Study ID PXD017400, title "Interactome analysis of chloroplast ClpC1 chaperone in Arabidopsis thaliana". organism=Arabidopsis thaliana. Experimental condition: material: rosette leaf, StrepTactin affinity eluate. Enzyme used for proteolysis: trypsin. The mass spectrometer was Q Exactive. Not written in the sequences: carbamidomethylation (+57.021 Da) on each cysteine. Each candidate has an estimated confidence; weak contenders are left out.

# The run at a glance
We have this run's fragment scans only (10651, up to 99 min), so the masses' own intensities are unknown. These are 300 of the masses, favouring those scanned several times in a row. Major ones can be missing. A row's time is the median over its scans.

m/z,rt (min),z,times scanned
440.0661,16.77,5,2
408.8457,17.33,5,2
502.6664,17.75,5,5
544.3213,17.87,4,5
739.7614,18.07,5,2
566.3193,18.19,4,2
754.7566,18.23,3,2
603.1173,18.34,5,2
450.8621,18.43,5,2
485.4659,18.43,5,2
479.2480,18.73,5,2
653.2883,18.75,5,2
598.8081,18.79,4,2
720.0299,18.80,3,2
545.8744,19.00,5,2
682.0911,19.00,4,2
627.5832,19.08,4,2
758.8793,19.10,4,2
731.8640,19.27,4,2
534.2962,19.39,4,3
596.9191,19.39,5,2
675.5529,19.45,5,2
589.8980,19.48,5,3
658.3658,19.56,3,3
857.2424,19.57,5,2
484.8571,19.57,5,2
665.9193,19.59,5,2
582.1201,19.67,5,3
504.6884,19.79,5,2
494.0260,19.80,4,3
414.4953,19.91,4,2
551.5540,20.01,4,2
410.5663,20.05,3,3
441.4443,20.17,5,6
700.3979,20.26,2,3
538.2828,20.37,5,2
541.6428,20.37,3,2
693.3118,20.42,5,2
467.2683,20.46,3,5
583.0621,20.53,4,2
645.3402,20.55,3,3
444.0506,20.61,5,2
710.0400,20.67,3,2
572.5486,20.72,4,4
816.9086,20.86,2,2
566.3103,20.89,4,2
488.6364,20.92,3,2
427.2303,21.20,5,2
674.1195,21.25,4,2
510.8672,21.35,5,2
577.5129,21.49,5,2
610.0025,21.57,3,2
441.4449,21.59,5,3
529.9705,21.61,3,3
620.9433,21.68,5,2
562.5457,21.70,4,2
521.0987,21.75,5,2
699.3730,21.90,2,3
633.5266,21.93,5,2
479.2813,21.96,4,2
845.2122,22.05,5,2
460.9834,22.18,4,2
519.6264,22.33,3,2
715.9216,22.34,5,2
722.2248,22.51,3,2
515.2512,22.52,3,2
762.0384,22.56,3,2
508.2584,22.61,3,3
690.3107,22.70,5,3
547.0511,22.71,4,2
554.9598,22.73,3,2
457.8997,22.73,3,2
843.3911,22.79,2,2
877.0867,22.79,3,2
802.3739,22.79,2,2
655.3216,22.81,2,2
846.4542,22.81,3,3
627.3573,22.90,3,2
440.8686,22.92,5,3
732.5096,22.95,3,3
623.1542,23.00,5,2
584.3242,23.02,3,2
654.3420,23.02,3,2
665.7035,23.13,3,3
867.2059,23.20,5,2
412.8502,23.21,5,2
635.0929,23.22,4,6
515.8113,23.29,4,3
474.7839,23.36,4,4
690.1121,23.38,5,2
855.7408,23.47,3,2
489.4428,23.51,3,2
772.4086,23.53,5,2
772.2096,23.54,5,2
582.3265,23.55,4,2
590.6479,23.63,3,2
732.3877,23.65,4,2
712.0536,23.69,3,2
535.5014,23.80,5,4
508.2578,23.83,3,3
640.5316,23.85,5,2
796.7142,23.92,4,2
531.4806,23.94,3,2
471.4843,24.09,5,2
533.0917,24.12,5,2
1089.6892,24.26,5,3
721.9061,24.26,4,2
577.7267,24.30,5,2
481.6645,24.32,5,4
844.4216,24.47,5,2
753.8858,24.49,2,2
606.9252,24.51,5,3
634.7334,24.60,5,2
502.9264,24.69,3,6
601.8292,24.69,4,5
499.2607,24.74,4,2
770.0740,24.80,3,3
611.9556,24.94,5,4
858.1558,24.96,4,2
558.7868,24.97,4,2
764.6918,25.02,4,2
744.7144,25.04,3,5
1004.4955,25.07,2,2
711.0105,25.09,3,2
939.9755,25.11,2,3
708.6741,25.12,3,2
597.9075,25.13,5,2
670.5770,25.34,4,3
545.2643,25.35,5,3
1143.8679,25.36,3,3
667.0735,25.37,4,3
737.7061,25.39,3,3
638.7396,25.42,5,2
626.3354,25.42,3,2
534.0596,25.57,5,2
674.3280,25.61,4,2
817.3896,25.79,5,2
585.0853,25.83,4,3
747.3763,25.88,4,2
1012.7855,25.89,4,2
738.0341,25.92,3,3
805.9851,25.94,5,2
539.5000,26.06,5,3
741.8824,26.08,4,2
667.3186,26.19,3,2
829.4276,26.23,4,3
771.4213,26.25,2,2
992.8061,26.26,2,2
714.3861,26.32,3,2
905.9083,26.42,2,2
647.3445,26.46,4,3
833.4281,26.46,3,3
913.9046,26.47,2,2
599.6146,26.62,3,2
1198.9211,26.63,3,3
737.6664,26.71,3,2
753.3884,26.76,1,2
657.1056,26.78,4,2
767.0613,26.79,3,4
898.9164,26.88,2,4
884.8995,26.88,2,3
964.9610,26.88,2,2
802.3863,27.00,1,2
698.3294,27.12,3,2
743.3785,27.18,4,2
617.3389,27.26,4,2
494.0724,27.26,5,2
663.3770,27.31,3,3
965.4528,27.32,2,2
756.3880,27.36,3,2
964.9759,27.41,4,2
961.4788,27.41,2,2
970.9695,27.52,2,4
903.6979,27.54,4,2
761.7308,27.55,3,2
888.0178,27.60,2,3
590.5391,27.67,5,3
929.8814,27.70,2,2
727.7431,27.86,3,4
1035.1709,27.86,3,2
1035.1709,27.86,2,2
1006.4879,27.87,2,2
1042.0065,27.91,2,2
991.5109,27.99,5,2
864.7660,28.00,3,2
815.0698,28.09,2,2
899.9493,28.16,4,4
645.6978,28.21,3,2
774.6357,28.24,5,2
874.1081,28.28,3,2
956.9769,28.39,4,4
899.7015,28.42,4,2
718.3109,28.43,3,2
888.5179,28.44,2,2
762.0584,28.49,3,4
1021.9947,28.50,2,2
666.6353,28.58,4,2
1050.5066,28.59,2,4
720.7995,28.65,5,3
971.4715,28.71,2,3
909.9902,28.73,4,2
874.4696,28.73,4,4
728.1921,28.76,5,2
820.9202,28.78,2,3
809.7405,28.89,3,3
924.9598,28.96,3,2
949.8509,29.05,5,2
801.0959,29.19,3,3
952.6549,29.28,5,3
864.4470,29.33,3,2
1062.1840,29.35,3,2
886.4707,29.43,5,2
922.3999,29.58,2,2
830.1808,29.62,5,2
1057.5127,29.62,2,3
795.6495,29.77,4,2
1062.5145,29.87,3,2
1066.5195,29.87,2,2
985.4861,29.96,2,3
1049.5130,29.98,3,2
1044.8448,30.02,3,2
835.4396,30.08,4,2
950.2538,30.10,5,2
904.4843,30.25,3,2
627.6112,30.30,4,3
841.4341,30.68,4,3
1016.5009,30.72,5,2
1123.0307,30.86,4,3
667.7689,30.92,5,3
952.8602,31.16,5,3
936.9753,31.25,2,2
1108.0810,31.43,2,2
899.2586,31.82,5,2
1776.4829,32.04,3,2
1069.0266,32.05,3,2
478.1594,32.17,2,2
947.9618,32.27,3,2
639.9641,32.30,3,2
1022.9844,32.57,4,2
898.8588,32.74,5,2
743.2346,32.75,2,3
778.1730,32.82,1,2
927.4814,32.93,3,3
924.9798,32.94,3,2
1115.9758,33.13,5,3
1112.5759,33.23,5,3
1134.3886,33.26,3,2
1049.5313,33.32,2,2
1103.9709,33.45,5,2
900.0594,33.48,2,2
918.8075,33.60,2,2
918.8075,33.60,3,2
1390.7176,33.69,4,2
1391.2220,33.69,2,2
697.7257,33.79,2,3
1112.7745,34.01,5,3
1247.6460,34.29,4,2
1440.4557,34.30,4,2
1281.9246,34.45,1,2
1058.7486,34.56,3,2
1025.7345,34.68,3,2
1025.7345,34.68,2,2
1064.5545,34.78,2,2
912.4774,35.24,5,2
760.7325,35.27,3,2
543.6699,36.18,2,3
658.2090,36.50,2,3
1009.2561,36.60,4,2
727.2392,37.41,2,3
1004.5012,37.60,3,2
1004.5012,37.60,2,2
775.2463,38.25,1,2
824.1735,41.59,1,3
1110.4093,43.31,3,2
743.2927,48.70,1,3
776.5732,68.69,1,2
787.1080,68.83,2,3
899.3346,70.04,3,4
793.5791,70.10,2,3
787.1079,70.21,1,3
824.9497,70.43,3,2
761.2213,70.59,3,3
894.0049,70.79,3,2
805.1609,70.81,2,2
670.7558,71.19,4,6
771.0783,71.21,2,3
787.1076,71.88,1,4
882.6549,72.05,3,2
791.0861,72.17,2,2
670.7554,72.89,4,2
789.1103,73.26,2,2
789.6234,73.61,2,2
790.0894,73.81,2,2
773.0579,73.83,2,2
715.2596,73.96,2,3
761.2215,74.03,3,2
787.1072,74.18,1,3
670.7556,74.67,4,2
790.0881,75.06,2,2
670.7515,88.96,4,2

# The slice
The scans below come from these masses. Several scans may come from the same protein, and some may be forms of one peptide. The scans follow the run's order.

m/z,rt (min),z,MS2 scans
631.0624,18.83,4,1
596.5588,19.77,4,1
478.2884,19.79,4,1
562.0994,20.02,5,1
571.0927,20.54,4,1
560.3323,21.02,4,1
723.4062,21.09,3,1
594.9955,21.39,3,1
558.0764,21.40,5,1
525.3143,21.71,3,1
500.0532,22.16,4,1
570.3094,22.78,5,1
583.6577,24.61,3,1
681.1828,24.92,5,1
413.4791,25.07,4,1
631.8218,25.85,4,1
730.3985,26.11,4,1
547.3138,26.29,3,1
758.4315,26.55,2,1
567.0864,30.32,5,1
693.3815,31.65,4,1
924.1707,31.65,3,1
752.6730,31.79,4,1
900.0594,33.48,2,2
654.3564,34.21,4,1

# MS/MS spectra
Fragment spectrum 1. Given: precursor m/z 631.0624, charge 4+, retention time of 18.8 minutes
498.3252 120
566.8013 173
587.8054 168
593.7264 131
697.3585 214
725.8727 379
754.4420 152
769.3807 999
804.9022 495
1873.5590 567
Top candidate: SFSKGFQMASGGGFSSKRESVSPR
Certainty: low
Explained peaks:
566.8013: y10++
697.3585: y13++
725.8727: y14++
769.3807: y15++
804.9022: y16++

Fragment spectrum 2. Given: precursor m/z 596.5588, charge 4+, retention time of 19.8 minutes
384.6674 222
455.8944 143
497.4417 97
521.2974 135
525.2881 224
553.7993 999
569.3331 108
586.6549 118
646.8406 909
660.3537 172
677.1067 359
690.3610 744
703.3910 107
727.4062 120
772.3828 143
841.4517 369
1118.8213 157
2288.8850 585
Top candidate: ALRLDTGNYSWGSEATTRKTR
Certainty: fairly high
Explained peaks:
525.2881: y9++
553.7993: y10++
569.3331: b5
646.8406: y11++
690.3610: y12++
727.4062: b7
841.4517: b8

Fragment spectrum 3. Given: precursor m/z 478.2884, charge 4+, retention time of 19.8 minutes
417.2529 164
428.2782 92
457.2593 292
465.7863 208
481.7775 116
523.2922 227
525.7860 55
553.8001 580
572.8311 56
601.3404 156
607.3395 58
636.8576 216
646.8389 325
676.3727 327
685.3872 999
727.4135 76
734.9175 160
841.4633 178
Top candidate: ISLKVPAGVDSGSRLRVR
Certainty: fairly high
Explained peaks:
457.2593: y13+++
465.7863: y8++
523.2922: y9++
525.7860: b11-NH3++
572.8311: y10++
601.3404: y11++
636.8576: y12++
676.3727: y13-H2O++
685.3872: y13++
734.9175: y14++

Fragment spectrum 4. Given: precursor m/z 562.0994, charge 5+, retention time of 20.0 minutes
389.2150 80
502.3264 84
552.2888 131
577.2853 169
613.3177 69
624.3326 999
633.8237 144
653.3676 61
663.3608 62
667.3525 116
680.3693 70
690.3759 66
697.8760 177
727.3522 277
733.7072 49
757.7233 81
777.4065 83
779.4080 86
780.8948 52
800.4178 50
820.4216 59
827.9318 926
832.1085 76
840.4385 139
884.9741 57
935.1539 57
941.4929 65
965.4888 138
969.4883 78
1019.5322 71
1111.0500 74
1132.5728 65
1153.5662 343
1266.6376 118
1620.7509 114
Top candidate: AAGIPKACGVNIPYKISTSTNCKTVR
Certainty: fairly high
Explained peaks:
552.2888: y14+++
577.2853: y10++
633.8237: y11++
663.3608: y5
697.8760: y12++
777.4065: y6
779.4080: y13++
827.9318: y14++
832.1085: y22+++
941.4929: y16++
965.4888: y8
1019.5322: y18++
1153.5662: y10
1266.6376: y11

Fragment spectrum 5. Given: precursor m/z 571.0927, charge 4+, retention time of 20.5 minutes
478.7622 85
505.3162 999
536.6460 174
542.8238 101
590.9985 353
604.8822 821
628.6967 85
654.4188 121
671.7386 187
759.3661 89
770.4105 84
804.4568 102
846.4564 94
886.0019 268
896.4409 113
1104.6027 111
Top candidate: LGVKIYGDQVAKPGAIIVRQR
Certainty: fairly high
Explained peaks:
478.7622: b9-H2O++
505.3162: y9++
536.6460: y15+++
542.8238: y20++++
590.9985: y16+++
604.8822: y11++
628.6967: y17+++
654.4188: y12++
804.4568: y15++
846.4564: b8
886.0019: y16++

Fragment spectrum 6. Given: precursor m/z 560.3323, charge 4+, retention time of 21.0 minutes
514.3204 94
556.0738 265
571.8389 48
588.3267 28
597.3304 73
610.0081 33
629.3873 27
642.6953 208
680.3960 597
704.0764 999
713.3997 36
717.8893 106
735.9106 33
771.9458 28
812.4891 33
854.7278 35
Top candidate: KAIVERASQLDVVVTNRLAR
Certainty: fairly high
Explained peaks:
514.3204: y9++
556.0738: p-NH3++++
571.8389: y10++
597.3304: b11-H2O++
629.3873: y5
642.6953: y17+++
680.3960: y18+++
704.0764: y19+++
713.3997: y6-NH3
735.9106: y13++
812.4891: y7-NH3

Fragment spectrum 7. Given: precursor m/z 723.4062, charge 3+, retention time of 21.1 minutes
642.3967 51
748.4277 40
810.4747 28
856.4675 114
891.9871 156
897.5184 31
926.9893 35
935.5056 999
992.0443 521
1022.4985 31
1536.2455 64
Top candidate: GKISASESRLIESPAPGIISR
Certainty: fairly high
Explained peaks:
642.3967: y6
748.4277: y14++
810.4747: y8
856.4675: y16++
891.9871: y17++
897.5184: y9
926.9893: y18-NH3++
935.5056: y18++
992.0443: y19++

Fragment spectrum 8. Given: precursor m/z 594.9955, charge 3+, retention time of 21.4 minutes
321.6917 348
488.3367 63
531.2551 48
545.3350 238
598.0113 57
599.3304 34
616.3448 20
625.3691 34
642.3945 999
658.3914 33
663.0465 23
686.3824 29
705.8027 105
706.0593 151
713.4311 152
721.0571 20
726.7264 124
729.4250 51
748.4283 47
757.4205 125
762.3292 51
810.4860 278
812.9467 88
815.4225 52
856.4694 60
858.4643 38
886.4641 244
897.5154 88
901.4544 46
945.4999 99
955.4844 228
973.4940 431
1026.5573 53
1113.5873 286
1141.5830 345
Compared with scan 7, the neutral mass is about 385.23 Da lighter. The peaks in common include that scan's y6, y8, y9, y14++ and y16++.
Top candidate: ASESRLIESPAPGIISR
Certainty: high
Explained peaks:
531.2551: b5
545.3350: y5
625.3691: y6-NH3
642.3945: y6
713.4311: y7
729.4250: a7
748.4283: y14++
757.4205: b7
810.4860: y8
812.9467: y15++
856.4694: y16++
858.4643: a8
886.4641: b8
897.5154: y9
945.4999: a9
955.4844: b9-H2O
973.4940: b9
1026.5573: y10
1113.5873: a11
1141.5830: b11

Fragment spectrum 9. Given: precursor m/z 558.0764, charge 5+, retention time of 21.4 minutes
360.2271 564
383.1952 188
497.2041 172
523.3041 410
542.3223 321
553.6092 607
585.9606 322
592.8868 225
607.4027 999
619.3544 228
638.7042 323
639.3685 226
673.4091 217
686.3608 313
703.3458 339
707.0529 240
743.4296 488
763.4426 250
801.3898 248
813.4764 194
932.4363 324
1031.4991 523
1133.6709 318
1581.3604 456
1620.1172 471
Top candidate: PPQKIETGHSDTIHDVVMDYYGKR
Certainty: low
Explained peaks:
523.3041: y4
585.9606: b16+++
686.3608: y5
801.3898: y6
932.4363: y7
1031.4991: y8

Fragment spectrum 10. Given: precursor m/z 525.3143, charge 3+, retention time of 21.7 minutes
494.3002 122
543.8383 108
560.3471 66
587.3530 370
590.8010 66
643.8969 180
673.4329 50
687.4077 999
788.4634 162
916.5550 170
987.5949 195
Top candidate: SISLSVAKDISKVAR
Certainty: high
Explained peaks:
494.3002: y9++
543.8383: y10++
560.3471: y5
587.3530: y11++
643.8969: y12++
673.4329: y6
687.4077: y13++
788.4634: y7
916.5550: y8
987.5949: y9

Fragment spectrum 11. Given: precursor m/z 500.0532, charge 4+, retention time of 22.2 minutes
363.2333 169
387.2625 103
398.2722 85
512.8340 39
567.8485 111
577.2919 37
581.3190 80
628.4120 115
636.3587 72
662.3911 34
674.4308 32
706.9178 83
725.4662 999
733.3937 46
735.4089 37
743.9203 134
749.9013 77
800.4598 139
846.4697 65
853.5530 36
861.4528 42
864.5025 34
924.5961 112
Against scan 5, this peptide measures about 284.16 Da lighter. Recurring here: that scan's b8. Moved by the same mass, divided by the ion's charge: that scan's y9++ to 363.2333 (y7++ here), y15++ to 662.3911 (y13++ here), y16++ to 743.9203 (y14++ here).
Top candidate: LGVKIYGDQVAKPGAIIVR
Certainty: high
Explained peaks:
363.2333: y7++
398.2722: b4
567.8485: y11-NH3++
628.4120: y6
662.3911: y13++
674.4308: b6
725.4662: y7
735.4089: y14-NH3++
743.9203: y14++
800.4598: y15++
846.4697: b8
853.5530: y8
864.5025: y16++
924.5961: y9

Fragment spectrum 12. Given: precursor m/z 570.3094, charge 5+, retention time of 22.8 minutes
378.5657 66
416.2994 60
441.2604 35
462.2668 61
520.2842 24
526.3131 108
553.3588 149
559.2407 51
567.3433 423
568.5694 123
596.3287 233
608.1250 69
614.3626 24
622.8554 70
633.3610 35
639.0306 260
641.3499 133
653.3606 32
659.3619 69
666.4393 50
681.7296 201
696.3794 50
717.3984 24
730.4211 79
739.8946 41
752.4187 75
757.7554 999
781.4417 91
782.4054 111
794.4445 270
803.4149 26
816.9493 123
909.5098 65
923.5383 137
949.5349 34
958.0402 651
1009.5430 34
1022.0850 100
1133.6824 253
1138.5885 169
Top candidate: (ac)-ATAYQPMKPGKAGLEEPLEQIHKIR
Certainty: medium
Competing matches: ATAYQPMK(ac)PGKAGLEEPLEQIHKIR (very low)
Same sequence; the site is what is uncertain.
Explained peaks, assuming the first:
378.5657: y9+++
416.2994: y3
462.2668: y7++
553.3588: y4
559.2407: b5-H2O
567.3433: y9++
622.8554: y10-H2O++
639.0306: y17+++
666.4393: y5
681.7296: y18+++
696.3794: y11++
757.7554: y20+++
781.4417: y13++
816.9493: y14++
909.5098: y16++
923.5383: y7
949.5349: y17-NH3++
958.0402: y17++
1022.0850: y18++
1133.6824: y9

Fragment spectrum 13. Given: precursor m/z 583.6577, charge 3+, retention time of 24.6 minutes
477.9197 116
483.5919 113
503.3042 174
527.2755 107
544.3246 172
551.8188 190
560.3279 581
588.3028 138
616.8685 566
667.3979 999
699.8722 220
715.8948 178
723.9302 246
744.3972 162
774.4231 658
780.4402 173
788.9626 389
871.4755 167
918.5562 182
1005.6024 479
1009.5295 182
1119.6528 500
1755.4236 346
Top candidate: (ac)-MELTLNSSSSLIKRK
Certainty: fairly high
Explained peaks:
503.3042: y9++
551.8188: y10-NH3++
560.3279: y10++
616.8685: y11++
667.3979: y12++
723.9302: y13++
918.5562: y8
1005.6024: y9
1119.6528: y10

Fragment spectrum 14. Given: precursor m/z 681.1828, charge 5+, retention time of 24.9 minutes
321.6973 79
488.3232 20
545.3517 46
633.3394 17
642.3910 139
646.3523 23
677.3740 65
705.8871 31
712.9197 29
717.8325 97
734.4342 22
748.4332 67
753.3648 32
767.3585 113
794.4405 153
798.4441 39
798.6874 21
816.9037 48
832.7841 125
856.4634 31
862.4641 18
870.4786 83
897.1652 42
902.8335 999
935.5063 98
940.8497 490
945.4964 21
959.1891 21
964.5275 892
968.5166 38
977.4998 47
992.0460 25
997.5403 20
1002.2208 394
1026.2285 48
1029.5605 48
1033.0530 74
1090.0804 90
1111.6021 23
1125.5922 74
Compared with scan 7, the neutral mass is about 1233.68 Da heavier. The peaks in common include scan 7's y6, y14++, y16++, y18++ and y19++.
Top candidate: VINALANPIDGRGKISASESRLIESPAPGIISR
Certainty: high
Explained peaks:
321.6973: y6++
488.3232: y4
642.3910: y6
646.3523: b13++
748.4332: y14++
794.4405: y23+++
832.7841: y24+++
856.4634: y16++
870.4786: y25+++
897.1652: b26+++
902.8335: y26+++
935.5063: y18++
940.8497: y27+++
945.4964: b19-NH3++
964.5275: y28+++
992.0460: y19++
997.5403: b20++
1002.2208: y29+++

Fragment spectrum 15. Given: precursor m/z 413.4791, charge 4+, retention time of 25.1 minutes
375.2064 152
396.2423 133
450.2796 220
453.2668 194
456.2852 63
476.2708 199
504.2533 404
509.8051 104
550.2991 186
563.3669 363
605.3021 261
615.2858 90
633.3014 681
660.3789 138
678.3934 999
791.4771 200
Top candidate: ARFEELNIDLFRK
Certainty: high
Explained peaks:
396.2423: y6++
450.2796: y3
453.2668: y7++
504.2533: b4
509.8051: y8++
563.3669: y4
605.3021: a5
615.2858: b5-H2O
633.3014: b5
660.3789: y5-H2O
678.3934: y5
791.4771: y6

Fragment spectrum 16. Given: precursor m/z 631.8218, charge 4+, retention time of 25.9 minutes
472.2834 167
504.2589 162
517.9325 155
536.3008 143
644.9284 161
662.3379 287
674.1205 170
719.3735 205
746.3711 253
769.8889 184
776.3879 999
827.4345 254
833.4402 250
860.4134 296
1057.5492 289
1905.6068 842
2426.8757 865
Top candidate: ARFEELNIDLFRKCMEPVEK
Certainty: fairly high
Explained peaks:
472.2834: y4
504.2589: b4
517.9325: y12+++
662.3379: y10++
746.3711: b6
776.3879: y12++
860.4134: b7

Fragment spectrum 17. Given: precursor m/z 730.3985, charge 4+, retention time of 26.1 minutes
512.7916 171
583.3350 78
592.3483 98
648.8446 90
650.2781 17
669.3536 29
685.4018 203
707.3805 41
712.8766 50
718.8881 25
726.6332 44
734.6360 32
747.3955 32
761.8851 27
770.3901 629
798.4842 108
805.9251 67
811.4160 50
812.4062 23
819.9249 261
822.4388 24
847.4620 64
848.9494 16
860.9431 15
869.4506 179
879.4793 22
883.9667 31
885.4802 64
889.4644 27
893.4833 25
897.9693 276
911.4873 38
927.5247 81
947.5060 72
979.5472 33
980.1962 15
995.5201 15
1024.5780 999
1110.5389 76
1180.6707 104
Top candidate: unknown

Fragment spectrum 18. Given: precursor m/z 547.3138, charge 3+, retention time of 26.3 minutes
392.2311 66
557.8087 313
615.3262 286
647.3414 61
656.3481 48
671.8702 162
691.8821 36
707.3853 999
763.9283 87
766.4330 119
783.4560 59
Top candidate: LIAIDSMIPIGRGQR
Certainty: fairly high
Explained peaks:
392.2311: y7++
557.8087: y10++
615.3262: y11++
671.8702: y12++
707.3853: y13++
763.9283: y14++
766.4330: y7-NH3
783.4560: y7

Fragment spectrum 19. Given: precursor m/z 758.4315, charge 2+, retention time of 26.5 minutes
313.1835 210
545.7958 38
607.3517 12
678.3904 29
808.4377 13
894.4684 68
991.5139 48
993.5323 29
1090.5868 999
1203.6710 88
Top candidate: IAQIPVSEAYLGRV
Certainty: fairly high
Explained peaks:
313.1835: b3
545.7958: y10++
607.3517: y5
678.3904: y6
894.4684: y8
993.5323: y9
1090.5868: y10
1203.6710: y11

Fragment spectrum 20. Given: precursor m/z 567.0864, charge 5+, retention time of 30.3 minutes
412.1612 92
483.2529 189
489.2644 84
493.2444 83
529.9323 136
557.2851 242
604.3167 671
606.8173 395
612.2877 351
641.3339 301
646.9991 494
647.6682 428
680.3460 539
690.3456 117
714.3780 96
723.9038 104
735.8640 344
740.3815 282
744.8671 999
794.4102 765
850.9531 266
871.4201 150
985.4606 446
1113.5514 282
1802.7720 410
Top candidate: LFEGQNWQQLVEFVKNMKEGGHGR
Certainty: fairly high
Explained peaks:
493.2444: y9++
529.9323: y14+++
557.2851: y10++
606.8173: y11++
612.2877: y6
680.3460: y12++
735.8640: y13-H2O++
740.3815: y7
744.8671: y13++
794.4102: y14++
850.9531: y15++
871.4201: y8
985.4606: y9
1113.5514: y10

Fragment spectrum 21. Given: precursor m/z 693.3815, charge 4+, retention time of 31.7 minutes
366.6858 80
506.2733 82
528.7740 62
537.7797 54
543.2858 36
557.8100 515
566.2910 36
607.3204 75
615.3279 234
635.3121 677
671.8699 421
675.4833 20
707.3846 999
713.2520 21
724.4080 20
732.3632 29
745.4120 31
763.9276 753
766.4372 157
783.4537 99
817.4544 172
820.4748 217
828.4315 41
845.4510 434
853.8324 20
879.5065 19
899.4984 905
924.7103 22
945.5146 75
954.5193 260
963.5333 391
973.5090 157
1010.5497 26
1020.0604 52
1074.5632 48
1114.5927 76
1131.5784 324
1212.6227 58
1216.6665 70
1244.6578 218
Against scan 18, the neutral mass is about 1130.58 Da heavier. Recurring here: that scan's y7, y10++, y11++, y12++, y13++ and y14++.
Top candidate: RSVYEPLQTGLIAIDSMIPIGRGQR
Certainty: high
Explained peaks:
366.6858: b6++
506.2733: b4
528.7740: b9-H2O++
537.7797: b9++
557.8100: y10++
566.2910: b10++
607.3204: a5
615.3279: y11++
635.3121: b5
671.8699: y12++
707.3846: y13++
732.3632: b6
763.9276: y14++
766.4372: y7-NH3
783.4537: y7
817.4544: a7
820.4748: y15++
828.4315: b7-NH3
845.4510: b7
879.5065: y8-NH3
899.4984: y17++
945.5146: a8
954.5193: y18-H2O++
963.5333: y18++
973.5090: b8
1010.5497: y9-NH3
1020.0604: y19++
1074.5632: b9
1131.5784: b10
1212.6227: y11-NH3
1216.6665: a11
1244.6578: b11

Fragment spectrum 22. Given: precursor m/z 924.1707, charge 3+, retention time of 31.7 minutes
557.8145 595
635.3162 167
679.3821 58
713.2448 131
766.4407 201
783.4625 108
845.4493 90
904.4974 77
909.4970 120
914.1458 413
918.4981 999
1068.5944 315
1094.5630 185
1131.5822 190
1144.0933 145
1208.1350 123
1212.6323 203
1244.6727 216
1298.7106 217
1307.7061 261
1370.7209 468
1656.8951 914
The same neutral mass as scan 21, at another charge and at about the same time. Shared peaks include that scan's b5, b7, b10, b11, y7 and y10++.
Top candidate: RSVYEPLQTGLIAIDSMIPIGRGQR
Certainty: fairly high
Explained peaks:
557.8145: y10++
635.3162: b5
679.3821: b12++
766.4407: y7-NH3
783.4625: y7
845.4493: b7
918.4981: p-NH3+++
1068.5944: y20++
1131.5822: b10
1212.6323: y11-NH3
1244.6727: b11
1298.7106: b24++
1307.7061: y24++
1656.8951: b15

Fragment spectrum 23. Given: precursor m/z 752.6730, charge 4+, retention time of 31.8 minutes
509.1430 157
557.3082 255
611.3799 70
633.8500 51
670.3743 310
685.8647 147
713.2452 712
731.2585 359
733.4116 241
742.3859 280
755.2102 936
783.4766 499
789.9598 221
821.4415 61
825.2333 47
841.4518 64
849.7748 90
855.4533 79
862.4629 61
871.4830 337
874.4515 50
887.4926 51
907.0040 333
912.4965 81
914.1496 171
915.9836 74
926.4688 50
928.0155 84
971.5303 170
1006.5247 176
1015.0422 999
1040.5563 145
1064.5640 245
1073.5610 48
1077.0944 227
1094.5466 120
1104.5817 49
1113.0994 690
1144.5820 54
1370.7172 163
Top candidate: ATGKIAQIPVSEAYLGRVINALANPIDGR
Certainty: fairly high
Explained peaks:
557.3082: y5
633.8500: b13++
733.4116: y14++
742.3859: y7
783.4766: b8
789.9598: y15++
855.4533: y8
871.4830: y16++
907.0040: y17++
928.0155: b18++
971.5303: y18++
1006.5247: y19-NH3++
1015.0422: y19++
1040.5563: y10
1064.5640: y20++
1077.0944: b21++
1104.5817: y21-NH3++
1113.0994: y21++

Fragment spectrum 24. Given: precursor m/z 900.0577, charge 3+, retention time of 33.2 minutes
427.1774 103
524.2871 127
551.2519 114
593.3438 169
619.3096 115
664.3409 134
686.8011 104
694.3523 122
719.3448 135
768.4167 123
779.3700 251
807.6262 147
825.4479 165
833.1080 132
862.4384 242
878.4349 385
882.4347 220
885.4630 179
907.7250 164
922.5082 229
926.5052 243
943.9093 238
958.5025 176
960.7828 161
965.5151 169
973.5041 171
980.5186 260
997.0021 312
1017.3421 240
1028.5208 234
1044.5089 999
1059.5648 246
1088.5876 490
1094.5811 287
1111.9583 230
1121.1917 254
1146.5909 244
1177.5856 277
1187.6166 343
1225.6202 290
Top candidate: unassigned

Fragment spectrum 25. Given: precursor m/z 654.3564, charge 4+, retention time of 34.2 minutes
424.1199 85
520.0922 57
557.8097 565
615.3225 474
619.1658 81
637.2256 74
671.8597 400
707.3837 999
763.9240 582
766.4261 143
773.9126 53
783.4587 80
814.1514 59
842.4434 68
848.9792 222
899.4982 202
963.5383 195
Against scan 21, the neutral mass is about 156.10 Da lighter. Shared peaks include that scan's y7, y10++, y11++, y12++, y13++, y14++, y17++ and y18++.
Top candidate: SVYEPLQTGLIAIDSMIPIGRGQR
Certainty: fairly high
Explained peaks:
557.8097: y10++
615.3225: y11++
671.8597: y12++
707.3837: y13++
763.9240: y14++
766.4261: y7-NH3
783.4587: y7
848.9792: y16++
899.4982: y17++
963.5383: y18++

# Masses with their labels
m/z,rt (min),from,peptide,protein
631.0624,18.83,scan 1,SFSKGFQMASGGGFSSKRESVSPR (uncertain),"SBT1.8, if the peptide is right"
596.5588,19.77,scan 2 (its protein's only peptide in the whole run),ALRLDTGNYSWGSEATTRKTR,RPS8A (rests on one peptide)
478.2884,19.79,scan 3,ISLKVPAGVDSGSRLRVR,DJA6
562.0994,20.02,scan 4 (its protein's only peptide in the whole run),AAGIPKACGVNIPYKISTSTNCKTVR,LTP1 (rests on one peptide)
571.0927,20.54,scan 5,LGVKIYGDQVAKPGAIIVRQR,RPL27
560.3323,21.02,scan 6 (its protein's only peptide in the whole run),KAIVERASQLDVVVTNRLAR,RPL32A (rests on one peptide)
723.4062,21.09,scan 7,GKISASESRLIESPAPGIISR,atpA
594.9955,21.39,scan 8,ASESRLIESPAPGIISR,atpA
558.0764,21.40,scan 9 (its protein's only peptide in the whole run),PPQKIETGHSDTIHDVVMDYYGKR (uncertain),"SEC13A, if the peptide is right (rests on one peptide)"
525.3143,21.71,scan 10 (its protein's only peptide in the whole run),SISLSVAKDISKVAR,PAI1 (or a close relative) (rests on one peptide)
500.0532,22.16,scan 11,LGVKIYGDQVAKPGAIIVR,RPL27
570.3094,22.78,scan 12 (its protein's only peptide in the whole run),(ac)-ATAYQPMKPGKAGLEEPLEQIHKIR (site uncertain),RPS20A (rests on one peptide)
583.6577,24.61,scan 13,(ac)-MELTLNSSSSLIKRK,BAM3
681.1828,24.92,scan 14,VINALANPIDGRGKISASESRLIESPAPGIISR,atpA
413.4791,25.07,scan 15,ARFEELNIDLFRK,HSP70-3
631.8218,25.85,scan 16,ARFEELNIDLFRKCMEPVEK,HSP70-3
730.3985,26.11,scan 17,unassigned,-
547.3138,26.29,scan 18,LIAIDSMIPIGRGQR,atpA
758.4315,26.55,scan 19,IAQIPVSEAYLGRV,atpA
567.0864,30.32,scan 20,LFEGQNWQQLVEFVKNMKEGGHGR,BAM3
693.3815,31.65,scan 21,RSVYEPLQTGLIAIDSMIPIGRGQR,atpA
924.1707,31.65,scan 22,RSVYEPLQTGLIAIDSMIPIGRGQR,atpA
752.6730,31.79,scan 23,ATGKIAQIPVSEAYLGRVINALANPIDGR,atpA
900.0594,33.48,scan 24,unassigned,-
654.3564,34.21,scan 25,SVYEPLQTGLIAIDSMIPIGRGQR,atpA

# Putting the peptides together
- Scans 5 and 11: 2 peptides of Large ribosomal subunit protein bL27c (RPL27, Q9FLN4). These scans cover residues 78-98 of its 198 residues.
- Scans 7, 8, 14, 18, 19, 21, 22, 23 and 25: 8 peptides of ATP synthase subunit alpha, chloroplastic (atpA, P56757). These scans cover residues 91-165 of its 507 residues.
- Scans 13 and 20: 2 peptides of Beta-amylase 3, chloroplastic (BAM3, O23553). These scans cover residues 1-15 and 494-517 of its 548 residues.
- Scans 15 and 16: 2 peptides of Heat shock 70 kDa protein 3 (HSP70-3, O65719). These scans cover residues 306-325 of its 649 residues.